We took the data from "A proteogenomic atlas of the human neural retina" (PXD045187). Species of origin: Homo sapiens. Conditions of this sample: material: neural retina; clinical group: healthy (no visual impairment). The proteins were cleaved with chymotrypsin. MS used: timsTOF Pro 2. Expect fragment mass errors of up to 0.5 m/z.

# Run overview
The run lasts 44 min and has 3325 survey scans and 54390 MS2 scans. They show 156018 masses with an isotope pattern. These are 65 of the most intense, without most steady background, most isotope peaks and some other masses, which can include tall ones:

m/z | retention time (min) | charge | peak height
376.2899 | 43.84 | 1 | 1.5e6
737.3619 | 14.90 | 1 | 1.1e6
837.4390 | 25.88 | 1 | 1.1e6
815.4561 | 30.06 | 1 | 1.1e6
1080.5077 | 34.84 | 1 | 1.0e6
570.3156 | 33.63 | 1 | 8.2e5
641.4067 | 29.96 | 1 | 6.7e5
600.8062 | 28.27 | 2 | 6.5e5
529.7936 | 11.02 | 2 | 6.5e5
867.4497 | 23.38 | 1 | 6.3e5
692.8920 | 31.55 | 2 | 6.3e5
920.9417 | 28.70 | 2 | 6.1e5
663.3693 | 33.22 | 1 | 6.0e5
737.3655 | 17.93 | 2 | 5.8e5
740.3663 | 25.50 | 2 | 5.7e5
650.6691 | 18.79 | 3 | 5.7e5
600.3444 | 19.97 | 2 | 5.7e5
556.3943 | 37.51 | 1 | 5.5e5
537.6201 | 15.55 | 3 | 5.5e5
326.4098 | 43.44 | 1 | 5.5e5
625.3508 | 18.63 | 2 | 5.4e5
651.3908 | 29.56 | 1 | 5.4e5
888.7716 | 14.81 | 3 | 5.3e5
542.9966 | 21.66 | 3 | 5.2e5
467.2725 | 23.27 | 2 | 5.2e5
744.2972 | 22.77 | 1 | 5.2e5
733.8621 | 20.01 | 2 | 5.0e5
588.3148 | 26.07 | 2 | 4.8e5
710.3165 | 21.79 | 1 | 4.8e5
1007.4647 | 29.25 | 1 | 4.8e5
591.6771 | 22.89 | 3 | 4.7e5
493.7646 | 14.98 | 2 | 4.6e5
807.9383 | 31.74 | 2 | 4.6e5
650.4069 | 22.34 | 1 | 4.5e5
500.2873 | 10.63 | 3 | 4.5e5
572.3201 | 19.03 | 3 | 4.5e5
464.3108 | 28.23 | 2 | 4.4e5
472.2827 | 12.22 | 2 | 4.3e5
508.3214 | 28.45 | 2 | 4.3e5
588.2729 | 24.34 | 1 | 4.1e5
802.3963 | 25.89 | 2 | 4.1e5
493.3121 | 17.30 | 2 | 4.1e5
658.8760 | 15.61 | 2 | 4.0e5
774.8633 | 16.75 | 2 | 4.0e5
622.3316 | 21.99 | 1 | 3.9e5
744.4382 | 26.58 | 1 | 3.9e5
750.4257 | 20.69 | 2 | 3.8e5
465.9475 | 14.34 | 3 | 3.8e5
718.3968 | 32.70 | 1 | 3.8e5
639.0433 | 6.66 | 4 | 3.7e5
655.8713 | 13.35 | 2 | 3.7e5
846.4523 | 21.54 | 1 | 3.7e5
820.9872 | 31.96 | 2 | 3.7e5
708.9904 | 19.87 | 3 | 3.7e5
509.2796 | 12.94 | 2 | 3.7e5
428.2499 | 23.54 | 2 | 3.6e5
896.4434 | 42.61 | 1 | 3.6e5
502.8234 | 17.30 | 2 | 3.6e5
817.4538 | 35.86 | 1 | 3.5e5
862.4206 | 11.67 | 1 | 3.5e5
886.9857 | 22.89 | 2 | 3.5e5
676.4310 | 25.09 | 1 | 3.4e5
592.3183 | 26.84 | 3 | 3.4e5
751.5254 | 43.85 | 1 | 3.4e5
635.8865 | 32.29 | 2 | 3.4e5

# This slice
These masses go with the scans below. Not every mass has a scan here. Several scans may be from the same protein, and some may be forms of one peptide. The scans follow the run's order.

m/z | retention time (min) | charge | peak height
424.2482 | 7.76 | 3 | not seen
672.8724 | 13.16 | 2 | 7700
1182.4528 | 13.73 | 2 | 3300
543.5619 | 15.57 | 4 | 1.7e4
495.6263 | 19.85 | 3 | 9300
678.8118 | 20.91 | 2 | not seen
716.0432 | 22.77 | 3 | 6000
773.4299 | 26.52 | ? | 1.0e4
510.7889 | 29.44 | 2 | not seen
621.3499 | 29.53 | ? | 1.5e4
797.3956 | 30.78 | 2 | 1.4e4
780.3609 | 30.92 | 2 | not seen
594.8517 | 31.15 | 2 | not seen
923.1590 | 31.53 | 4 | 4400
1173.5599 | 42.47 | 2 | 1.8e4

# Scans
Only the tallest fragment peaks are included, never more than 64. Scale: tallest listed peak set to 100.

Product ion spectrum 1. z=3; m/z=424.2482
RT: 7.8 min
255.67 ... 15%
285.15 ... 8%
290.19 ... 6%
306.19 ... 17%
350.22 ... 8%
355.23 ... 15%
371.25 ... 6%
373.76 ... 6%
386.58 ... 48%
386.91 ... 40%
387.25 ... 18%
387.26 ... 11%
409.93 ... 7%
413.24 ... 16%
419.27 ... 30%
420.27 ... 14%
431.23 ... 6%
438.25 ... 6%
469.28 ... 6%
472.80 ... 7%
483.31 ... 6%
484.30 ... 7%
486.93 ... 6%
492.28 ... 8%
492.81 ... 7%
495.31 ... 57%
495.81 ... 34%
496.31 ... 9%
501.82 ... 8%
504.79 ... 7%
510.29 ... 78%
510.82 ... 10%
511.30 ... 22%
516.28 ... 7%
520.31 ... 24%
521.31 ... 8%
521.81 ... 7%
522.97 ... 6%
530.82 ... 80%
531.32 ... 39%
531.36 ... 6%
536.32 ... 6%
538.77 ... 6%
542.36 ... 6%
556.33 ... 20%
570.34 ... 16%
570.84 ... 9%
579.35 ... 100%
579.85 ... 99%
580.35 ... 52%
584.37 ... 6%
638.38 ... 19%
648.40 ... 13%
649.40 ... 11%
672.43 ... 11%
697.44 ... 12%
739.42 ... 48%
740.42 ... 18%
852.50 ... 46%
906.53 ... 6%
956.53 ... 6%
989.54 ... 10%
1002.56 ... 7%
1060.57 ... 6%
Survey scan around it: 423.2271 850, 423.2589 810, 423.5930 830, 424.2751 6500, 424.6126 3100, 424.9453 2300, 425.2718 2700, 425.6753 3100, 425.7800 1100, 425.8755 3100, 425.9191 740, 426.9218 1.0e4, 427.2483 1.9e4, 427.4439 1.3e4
Match: IPAHITKPKEH [0.99]
Protein: Cleavage and polyadenylation specificity factor subunit 5 (NUDT21, O43809)
Explained peaks: 255.67 -> y4++ | 285.15 -> y2 | 386.58 -> y10+++ | 413.24 -> y3 | 419.27 -> b4 | 492.28 -> y4-H2O | 495.31 -> y8++ | 510.29 -> y4 | 521.81 -> y9-H2O++ | 530.82 -> y9++ | 570.34 -> y10-H2O++ | 579.35 -> y10++ | 638.38 -> y5 | 739.42 -> y6 | 740.42 -> y6 13C | 852.50 -> y7 | 989.54 -> y8 | 1060.57 -> y9

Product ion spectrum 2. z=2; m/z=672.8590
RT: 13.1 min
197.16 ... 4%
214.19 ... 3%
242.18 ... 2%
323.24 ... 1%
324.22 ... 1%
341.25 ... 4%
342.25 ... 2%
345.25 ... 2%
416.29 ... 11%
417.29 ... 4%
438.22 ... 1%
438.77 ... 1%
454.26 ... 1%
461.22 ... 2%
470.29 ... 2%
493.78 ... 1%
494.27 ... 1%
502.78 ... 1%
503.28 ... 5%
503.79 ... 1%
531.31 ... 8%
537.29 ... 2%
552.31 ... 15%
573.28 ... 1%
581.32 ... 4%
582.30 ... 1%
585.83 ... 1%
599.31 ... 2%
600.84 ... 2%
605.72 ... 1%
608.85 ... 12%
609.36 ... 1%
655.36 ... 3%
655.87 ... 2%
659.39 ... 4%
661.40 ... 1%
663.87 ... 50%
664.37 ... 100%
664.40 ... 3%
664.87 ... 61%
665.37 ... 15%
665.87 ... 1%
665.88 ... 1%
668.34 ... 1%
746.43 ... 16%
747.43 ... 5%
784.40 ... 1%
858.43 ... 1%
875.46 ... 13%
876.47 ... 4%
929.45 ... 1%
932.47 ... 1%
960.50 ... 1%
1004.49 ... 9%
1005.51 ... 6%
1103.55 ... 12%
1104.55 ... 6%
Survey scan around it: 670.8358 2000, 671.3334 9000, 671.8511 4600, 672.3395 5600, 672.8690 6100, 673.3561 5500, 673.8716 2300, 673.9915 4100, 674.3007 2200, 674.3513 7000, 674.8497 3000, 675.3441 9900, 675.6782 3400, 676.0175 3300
Match: QLVEESKDAGIR [0.99]
Protein: Synaptosomal-associated protein 25 (SNAP25, P60880)
Explained peaks: 214.19 -> a2 | 242.18 -> b2 | 341.25 -> b3 | 345.25 -> y3 | 416.29 -> y4 | 417.29 -> y4 13C | 470.29 -> b4 | 531.31 -> y5 | 552.31 -> y10++ | 581.32 -> b5-H2O | 608.85 -> y11++ | 659.39 -> y6 | 663.87 -> prec-H2O++ | 746.43 -> y7 | 747.43 -> y7 13C | 875.46 -> y8 | 876.47 -> y8 13C | 1004.49 -> y9 | 1005.51 -> y9 13C | 1103.55 -> y10 | 1104.55 -> y10 13C

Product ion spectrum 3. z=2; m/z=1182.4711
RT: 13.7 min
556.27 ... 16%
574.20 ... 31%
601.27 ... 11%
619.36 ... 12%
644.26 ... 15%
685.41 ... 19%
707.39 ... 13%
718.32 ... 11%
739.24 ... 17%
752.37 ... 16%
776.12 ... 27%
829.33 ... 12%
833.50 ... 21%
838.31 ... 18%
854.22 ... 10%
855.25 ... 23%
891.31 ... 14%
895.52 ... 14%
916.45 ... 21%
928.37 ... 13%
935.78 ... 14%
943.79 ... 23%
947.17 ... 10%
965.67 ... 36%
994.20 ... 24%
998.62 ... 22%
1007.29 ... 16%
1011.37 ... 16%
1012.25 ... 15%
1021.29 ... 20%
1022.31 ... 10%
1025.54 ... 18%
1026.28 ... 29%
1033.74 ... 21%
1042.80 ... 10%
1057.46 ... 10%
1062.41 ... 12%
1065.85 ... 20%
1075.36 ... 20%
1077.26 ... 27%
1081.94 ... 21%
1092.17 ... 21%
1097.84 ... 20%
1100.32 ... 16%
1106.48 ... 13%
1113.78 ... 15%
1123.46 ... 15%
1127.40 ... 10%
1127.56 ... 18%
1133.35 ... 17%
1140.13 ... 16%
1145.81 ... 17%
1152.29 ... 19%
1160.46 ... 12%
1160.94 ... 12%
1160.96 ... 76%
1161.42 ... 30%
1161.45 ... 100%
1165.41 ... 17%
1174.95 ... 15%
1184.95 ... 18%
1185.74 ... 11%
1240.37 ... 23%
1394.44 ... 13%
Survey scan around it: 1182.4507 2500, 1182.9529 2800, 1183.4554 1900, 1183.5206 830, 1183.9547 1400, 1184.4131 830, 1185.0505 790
Match: unknown

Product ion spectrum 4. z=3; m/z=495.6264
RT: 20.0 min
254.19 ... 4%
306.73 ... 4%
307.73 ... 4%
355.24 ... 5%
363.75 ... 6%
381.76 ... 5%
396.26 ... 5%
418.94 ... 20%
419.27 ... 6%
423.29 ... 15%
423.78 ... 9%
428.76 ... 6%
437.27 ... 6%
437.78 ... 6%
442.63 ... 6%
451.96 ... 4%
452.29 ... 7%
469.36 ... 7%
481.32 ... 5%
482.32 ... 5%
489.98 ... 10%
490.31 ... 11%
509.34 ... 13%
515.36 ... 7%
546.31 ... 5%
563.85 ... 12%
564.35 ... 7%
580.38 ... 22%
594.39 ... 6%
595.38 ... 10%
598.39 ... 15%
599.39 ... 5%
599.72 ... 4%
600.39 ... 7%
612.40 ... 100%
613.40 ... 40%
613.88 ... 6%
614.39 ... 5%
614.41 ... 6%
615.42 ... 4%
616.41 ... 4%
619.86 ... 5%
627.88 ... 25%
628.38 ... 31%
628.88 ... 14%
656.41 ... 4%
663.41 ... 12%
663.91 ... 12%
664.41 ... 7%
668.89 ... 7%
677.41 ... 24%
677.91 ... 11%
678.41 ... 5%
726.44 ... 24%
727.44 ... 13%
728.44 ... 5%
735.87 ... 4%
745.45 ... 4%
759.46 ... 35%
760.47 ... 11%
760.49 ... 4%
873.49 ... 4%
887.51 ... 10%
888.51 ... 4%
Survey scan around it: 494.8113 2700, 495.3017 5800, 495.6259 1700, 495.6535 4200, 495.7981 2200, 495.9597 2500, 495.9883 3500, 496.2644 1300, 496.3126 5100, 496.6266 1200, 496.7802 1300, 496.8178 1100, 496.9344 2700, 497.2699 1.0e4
Match: RKLAEQFPRQVL [0.99]
Protein: Transcription factor BTF3 homolog 4 (BTF3L4, Q96K17)
Explained peaks: 363.75 -> b6++ | 418.94 -> b10+++ | 437.27 -> b7++ | 469.36 -> b4 | 489.98 -> prec-H2O+++ | 515.36 -> y4 | 563.85 -> b9++ | 580.38 -> b5-H2O | 594.39 -> y5-H2O | 595.38 -> y5-NH3 | 598.39 -> b5 | 599.39 -> b5 13C | 612.40 -> y5 | 613.40 -> y5 13C | 627.88 -> b10++ | 677.41 -> b11++ | 726.44 -> b6 | 727.44 -> b6 13C | 759.46 -> y6 | 760.47 -> y6 13C | 873.49 -> b7 | 887.51 -> y7 | 888.51 -> y7 13C

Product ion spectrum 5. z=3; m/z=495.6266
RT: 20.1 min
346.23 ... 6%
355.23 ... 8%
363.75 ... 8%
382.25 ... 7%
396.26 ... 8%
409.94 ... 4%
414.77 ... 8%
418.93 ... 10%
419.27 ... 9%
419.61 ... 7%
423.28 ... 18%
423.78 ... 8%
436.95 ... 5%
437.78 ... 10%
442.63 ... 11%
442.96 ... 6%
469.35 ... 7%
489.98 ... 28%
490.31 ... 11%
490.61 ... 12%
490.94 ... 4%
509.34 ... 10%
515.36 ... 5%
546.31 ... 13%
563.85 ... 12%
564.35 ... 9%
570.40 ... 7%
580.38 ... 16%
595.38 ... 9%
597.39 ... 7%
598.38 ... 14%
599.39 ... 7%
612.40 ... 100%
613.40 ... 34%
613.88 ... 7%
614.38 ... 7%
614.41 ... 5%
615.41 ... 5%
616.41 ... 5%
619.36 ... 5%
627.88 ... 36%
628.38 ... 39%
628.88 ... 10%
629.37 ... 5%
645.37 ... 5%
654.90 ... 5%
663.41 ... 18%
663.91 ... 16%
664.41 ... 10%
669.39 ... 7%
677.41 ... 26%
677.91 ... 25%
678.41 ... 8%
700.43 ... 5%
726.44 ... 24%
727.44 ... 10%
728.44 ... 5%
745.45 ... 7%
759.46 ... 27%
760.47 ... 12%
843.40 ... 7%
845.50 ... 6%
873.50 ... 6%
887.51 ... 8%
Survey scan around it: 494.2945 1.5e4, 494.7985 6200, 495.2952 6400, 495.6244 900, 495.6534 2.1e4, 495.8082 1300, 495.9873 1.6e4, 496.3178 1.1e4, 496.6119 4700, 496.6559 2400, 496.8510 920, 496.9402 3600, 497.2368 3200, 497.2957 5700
The same precursor as scan 4 and at about the same time. The peaks in common include that scan's b7, b9++, b10++, b11++, y4, y5, y6 and y7.
Match: RKLAEQFPRQVL [0.99]
Protein: Transcription factor BTF3 homolog 4 (BTF3L4, Q96K17)
Explained peaks: 363.75 -> b6++ | 469.35 -> b4 | 489.98 -> prec-H2O+++ | 515.36 -> y4 | 563.85 -> b9++ | 580.38 -> b5-H2O | 595.38 -> y5-NH3 | 598.38 -> b5 | 599.39 -> b5 13C | 612.40 -> y5 | 613.40 -> y5 13C | 627.88 -> b10++ | 677.41 -> b11++ | 726.44 -> b6 | 727.44 -> b6 13C | 759.46 -> y6 | 760.47 -> y6 13C | 873.50 -> b7 | 887.51 -> y7

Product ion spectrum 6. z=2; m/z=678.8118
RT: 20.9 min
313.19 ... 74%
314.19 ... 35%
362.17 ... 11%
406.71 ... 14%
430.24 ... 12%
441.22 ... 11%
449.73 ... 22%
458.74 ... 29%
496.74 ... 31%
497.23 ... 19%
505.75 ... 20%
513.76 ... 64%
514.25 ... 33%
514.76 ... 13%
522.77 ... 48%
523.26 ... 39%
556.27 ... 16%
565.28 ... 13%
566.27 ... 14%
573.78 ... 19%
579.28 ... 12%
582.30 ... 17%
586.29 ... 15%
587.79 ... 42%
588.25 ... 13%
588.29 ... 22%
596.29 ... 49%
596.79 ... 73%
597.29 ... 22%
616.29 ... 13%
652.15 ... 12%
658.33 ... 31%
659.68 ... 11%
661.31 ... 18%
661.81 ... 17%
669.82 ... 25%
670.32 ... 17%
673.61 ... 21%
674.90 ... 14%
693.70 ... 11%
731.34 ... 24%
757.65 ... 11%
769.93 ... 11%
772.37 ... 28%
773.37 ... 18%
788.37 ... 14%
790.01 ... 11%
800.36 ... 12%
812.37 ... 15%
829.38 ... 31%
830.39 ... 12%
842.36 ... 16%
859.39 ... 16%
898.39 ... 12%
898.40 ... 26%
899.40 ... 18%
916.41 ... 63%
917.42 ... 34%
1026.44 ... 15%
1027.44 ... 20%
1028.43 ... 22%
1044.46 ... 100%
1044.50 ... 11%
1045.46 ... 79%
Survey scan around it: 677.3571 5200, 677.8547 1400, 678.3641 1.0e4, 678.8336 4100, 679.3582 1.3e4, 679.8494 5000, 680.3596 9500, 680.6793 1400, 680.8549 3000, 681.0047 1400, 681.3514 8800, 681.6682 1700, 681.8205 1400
Match: no confident match

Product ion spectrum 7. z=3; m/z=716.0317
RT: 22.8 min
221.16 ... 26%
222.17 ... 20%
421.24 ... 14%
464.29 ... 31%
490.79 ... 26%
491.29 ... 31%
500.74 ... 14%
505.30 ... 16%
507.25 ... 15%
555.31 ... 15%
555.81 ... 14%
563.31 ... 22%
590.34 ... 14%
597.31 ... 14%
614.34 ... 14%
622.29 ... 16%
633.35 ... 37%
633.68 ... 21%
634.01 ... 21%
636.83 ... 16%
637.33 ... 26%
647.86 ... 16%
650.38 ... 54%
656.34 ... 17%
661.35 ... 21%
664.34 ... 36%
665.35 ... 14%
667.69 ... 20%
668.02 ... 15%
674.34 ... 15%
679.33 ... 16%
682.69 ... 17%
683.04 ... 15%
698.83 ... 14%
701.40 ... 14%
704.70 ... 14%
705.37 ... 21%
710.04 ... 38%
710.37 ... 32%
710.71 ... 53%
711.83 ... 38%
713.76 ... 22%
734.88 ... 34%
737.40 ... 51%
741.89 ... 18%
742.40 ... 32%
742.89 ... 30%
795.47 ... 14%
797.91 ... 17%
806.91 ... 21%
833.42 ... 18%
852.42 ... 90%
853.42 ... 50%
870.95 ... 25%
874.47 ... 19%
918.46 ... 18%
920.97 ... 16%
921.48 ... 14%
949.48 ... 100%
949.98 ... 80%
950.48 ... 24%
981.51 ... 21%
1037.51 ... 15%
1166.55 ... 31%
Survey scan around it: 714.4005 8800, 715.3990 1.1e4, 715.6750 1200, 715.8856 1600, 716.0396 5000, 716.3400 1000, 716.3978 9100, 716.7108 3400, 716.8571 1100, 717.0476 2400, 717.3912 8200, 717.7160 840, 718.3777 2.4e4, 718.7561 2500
Match: TFGTKEPLYEKDSSVAARF [0.99]
Protein: Cleavage and polyadenylation specificity factor subunit 5 (NUDT21, O43809)
Explained peaks: 221.16 -> a2 | 464.29 -> y4 | 490.79 -> y9++ | 507.25 -> a5 | 555.31 -> y10++ | 563.31 -> y5 | 633.68 -> y17+++ | 636.83 -> y11++ | 647.86 -> b11++ | 650.38 -> y6 | 661.35 -> b18+++ | 664.34 -> b6 | 665.35 -> b6 13C | 682.69 -> y18+++ | 705.37 -> b12++ | 710.04 -> prec-H2O+++ | 737.40 -> y7 | 741.89 -> y13++ | 852.42 -> y8 | 853.42 -> y8 13C | 870.95 -> y15++ | 874.47 -> b8 | 920.97 -> y16++ | 949.48 -> y17++ | 1037.51 -> b9 | 1166.55 -> b10

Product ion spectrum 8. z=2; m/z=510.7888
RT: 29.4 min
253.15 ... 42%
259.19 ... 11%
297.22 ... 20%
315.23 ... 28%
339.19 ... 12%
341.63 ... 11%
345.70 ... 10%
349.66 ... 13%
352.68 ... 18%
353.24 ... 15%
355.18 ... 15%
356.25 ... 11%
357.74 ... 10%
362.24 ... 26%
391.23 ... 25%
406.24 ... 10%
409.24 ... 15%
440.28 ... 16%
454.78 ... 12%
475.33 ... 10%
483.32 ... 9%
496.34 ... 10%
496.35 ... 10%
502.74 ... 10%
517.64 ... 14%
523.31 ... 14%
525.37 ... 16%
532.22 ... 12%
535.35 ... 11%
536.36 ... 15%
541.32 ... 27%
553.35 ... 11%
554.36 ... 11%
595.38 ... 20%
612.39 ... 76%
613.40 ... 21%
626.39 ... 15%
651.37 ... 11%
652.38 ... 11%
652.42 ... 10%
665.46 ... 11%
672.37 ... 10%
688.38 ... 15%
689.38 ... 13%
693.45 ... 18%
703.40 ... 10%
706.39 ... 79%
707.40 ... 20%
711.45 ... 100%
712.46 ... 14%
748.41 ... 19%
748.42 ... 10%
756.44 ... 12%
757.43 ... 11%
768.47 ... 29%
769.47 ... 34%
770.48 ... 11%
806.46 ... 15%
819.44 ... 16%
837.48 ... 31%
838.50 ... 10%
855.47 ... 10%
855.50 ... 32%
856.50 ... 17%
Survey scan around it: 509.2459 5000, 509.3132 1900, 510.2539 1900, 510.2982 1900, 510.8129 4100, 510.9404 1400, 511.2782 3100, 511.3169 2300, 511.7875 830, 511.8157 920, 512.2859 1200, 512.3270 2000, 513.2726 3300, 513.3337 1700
Match: SKVPSLVGSF [0.99]
Protein: Glutathione S-transferase omega-1 (GSTO1, P78417)
Explained peaks: 253.15 -> y2 | 297.22 -> b3-H2O | 315.23 -> b3 | 391.23 -> y4-H2O | 409.24 -> y4 | 595.38 -> b6-NH3 | 612.39 -> b6 | 613.40 -> b6 13C | 688.38 -> y7-H2O | 693.45 -> b7-H2O | 706.39 -> y7 | 707.40 -> y7 13C | 711.45 -> b7 | 712.46 -> b7 13C | 768.47 -> b8 | 837.48 -> b9-H2O | 855.50 -> b9 | 856.50 -> b9 13C

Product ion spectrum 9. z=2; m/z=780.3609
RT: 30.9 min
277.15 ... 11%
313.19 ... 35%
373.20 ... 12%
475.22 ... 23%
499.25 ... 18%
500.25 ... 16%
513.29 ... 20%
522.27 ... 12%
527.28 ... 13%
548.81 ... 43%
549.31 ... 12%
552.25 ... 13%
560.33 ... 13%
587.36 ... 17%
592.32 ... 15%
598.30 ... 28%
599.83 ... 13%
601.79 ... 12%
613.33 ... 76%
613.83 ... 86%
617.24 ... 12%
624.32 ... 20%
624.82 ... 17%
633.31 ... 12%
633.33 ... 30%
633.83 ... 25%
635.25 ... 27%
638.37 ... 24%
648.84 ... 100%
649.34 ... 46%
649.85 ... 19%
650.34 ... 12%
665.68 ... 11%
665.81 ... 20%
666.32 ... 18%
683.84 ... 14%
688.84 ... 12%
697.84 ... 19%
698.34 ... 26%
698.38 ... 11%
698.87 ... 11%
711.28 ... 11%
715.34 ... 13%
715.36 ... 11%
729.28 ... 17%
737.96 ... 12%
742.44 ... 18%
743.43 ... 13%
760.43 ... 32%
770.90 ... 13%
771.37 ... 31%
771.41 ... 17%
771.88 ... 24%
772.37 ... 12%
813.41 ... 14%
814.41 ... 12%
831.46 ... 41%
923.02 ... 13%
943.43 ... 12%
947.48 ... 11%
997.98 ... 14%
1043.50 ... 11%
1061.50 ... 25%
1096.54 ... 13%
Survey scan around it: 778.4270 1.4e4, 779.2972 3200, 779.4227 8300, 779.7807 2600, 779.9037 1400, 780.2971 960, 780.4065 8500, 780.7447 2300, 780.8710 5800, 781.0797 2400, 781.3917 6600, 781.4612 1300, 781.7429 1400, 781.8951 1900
Match: AATKTSSLADDFGEF [0.99]
Protein: Synergin gamma (SYNRG, Q9UMZ2)
Explained peaks: 277.15 -> y2-H2O | 499.25 -> y4 | 560.33 -> b6 | 711.28 -> y6-H2O | 729.28 -> y6 | 742.44 -> b8-H2O | 760.43 -> b8 | 771.37 -> prec-H2O++ | 813.41 -> b9-H2O | 831.46 -> b9 | 1043.50 -> b11-H2O | 1061.50 -> b11

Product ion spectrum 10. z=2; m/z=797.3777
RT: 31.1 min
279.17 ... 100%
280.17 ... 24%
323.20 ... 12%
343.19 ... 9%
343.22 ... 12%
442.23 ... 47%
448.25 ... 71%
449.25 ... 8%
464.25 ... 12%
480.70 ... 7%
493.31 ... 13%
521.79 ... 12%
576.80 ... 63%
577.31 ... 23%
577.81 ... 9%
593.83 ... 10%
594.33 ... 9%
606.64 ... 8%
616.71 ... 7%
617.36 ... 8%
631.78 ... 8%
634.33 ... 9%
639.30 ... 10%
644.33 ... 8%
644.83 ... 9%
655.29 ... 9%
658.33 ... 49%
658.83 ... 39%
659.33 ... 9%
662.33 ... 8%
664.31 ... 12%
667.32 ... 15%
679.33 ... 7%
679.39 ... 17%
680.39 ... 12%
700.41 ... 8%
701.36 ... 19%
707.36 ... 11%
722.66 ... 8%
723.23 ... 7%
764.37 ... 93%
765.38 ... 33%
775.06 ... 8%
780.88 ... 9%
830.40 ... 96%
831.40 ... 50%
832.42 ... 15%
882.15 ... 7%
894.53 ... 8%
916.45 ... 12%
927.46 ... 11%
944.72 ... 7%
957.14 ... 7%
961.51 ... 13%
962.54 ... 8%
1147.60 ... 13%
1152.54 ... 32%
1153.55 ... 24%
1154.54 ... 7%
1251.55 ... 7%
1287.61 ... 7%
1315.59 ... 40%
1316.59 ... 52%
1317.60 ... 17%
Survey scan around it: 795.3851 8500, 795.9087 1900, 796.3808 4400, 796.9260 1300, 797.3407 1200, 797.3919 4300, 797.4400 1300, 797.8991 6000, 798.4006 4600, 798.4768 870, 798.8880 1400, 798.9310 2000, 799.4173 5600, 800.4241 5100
Match: WRPNFEPPQYPY [0.99]
Protein: Cleavage and polyadenylation specificity factor subunit 5 (NUDT21, O43809)
Explained peaks: 279.17 -> y2 | 343.22 -> b2 | 442.23 -> y3 | 464.25 -> b7++ | 576.80 -> b9++ | 658.33 -> b10++ | 667.32 -> y5 | 701.36 -> b5 | 764.37 -> y6 | 765.38 -> y6 13C | 830.40 -> b6 | 831.40 -> b6 13C | 927.46 -> b7 | 1152.54 -> b9 | 1153.55 -> b9 13C | 1251.55 -> y10 | 1287.61 -> a10 | 1315.59 -> b10

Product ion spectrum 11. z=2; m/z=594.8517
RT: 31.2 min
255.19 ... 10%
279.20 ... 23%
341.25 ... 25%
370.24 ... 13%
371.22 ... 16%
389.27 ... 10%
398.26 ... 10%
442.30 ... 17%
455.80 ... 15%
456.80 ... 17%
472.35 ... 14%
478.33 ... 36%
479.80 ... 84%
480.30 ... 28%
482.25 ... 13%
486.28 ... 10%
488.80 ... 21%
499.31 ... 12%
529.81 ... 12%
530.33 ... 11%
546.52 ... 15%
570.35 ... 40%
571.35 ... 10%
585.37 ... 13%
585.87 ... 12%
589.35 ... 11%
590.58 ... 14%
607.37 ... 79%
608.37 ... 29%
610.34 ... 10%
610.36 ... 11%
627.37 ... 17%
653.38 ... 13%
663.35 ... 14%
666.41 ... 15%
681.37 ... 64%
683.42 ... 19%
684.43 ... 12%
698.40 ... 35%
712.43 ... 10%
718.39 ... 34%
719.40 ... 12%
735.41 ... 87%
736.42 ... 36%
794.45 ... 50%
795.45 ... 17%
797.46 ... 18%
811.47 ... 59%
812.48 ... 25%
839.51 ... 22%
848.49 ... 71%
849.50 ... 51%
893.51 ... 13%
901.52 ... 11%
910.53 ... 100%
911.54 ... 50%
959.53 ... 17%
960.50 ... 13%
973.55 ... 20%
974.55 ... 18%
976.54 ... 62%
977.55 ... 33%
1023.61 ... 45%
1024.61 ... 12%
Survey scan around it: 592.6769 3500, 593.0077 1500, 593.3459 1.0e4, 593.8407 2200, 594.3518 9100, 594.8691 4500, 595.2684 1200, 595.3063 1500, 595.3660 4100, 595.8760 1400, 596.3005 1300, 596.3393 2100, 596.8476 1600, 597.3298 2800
Match: LVQLQEKALF [0.99]
Protein: Cleavage and polyadenylation specificity factor subunit 5 (NUDT21, O43809)
Explained peaks: 279.20 -> y2 | 341.25 -> b3 | 478.33 -> y4 | 488.80 -> y8++ | 585.87 -> prec-H2O++ | 589.35 -> y5-H2O | 607.37 -> y5 | 608.37 -> y5 13C | 683.42 -> a6 | 735.41 -> y6 | 736.42 -> y6 13C | 839.51 -> b7 | 848.49 -> y7 | 893.51 -> b8-NH3 | 910.53 -> b8 | 911.54 -> b8 13C | 959.53 -> y8-NH3 | 960.50 -> y8-NH3 13C | 976.54 -> y8 | 977.55 -> y8 13C | 1023.61 -> b9 | 1024.61 -> b9 13C

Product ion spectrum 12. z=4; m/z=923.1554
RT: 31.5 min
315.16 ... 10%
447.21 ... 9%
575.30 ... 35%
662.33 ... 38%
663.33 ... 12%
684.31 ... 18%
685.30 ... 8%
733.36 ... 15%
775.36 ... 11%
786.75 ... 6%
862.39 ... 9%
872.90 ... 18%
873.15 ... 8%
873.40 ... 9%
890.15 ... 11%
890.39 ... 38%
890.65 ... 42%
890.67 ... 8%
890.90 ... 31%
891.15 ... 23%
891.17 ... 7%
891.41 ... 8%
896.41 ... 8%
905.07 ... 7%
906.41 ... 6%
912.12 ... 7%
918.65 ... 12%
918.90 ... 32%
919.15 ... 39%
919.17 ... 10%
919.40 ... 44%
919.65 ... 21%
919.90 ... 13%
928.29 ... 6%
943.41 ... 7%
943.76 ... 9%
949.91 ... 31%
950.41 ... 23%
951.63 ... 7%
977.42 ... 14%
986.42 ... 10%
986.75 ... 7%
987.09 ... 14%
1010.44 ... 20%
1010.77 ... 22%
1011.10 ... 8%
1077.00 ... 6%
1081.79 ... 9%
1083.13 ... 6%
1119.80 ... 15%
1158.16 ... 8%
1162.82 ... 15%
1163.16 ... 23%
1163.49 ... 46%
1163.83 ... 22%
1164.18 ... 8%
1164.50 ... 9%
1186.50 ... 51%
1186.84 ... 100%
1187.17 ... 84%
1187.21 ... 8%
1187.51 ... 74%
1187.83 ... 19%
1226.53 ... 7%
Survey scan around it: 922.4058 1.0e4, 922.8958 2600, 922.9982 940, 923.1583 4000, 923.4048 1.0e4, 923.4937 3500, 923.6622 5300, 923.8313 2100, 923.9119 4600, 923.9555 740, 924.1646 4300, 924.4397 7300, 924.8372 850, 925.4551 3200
Match: DSKAPKPEDIDEEDDDVPDLVENFDEASKNEAN [0.90]
Protein: Transcription factor BTF3 homolog 4 (BTF3L4, Q96K17)
Explained peaks: 315.16 -> y3-H2O | 447.21 -> y4 | 575.30 -> y5 | 662.33 -> y6 | 684.31 -> y12++ | 733.36 -> y7 | 775.36 -> b21+++ | 862.39 -> y8 | 891.41 -> b16-H2O++ | 896.41 -> y16++ | 918.90 -> prec-H2O++++ | 943.76 -> b25+++ | 949.91 -> b17++ | 977.42 -> y9 | 1010.44 -> b27+++ | 1081.79 -> b10 or b29+++ | 1163.49 -> y31+++ | 1186.84 -> b32+++ | 1226.53 -> b22++

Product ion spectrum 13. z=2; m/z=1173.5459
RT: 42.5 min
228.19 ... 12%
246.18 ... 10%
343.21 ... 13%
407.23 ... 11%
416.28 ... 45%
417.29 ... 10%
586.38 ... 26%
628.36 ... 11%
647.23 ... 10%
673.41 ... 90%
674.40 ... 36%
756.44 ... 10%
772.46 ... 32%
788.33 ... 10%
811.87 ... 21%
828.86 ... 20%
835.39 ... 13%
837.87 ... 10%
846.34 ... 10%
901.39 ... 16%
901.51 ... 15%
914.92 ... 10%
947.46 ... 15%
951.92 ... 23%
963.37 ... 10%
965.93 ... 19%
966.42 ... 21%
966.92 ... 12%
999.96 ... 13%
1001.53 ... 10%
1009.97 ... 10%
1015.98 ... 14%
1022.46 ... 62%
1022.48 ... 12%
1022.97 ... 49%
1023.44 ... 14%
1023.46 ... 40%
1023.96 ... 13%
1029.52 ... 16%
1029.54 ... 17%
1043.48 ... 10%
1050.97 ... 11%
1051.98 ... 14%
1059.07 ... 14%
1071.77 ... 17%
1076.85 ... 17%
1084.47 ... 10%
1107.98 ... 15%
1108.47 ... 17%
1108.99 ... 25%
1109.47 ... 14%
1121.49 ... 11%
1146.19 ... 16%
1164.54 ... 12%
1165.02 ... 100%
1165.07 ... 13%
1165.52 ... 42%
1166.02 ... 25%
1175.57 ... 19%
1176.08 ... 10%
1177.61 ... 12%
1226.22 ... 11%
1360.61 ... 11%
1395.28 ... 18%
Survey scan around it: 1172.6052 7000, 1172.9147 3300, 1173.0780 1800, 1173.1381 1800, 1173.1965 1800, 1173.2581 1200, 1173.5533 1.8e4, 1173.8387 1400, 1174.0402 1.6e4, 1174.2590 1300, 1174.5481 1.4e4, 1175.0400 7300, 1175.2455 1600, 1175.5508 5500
Match: DARENEMDENLEQVSGIIGNL [0.99]
Protein: Synaptosomal-associated protein 25 (SNAP25, P60880)
Explained peaks: 228.19 -> y2-H2O | 246.18 -> y2 | 343.21 -> b3 | 416.28 -> y4 | 417.29 -> y4 13C | 586.38 -> y6 | 673.41 -> y7 | 674.40 -> y7 13C | 772.46 -> y8 | 846.34 -> b7 | 1022.46 -> b18++ | 1029.54 -> y10 | 1165.02 -> prec-H2O++ | 1165.52 -> prec-NH3++

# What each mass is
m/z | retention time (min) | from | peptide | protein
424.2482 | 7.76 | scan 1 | IPAHITKPKEH | NUDT21
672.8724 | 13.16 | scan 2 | QLVEESKDAGIR | SNAP25
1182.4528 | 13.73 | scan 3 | unknown | -
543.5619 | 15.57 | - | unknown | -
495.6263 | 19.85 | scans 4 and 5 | RKLAEQFPRQVL | BTF3L4
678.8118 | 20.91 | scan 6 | unknown | -
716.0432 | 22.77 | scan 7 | TFGTKEPLYEKDSSVAARF | NUDT21
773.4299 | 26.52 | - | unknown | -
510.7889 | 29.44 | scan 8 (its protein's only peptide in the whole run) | SKVPSLVGSF | GSTO1 (rests on one peptide)
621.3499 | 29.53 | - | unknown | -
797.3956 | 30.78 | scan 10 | WRPNFEPPQYPY | NUDT21
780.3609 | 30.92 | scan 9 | AATKTSSLADDFGEF | SYNRG
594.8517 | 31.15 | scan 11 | LVQLQEKALF | NUDT21
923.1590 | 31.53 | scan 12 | DSKAPKPEDIDEEDDDVPDLVENFDEASKNEAN | BTF3L4
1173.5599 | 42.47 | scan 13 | DARENEMDENLEQVSGIIGNL | SNAP25

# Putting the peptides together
- Scans 1, 7, 10 and 11: 4 peptides of Cleavage and polyadenylation specificity factor subunit 5 (NUDT21, O43809). These scans cover residues 46-64, 149-171 and 176-185 of its 227 residues.
- Scans 2 and 13: 2 peptides of Synaptosomal-associated protein 25 (SNAP25, P60880). These scans cover residues 34-45 and 140-160 of its 206 residues.
- Scans 4, 5 and 12: 2 peptides of Transcription factor BTF3 homolog 4 (BTF3L4, Q96K17). These scans cover residues 114-158 of its 158 residues.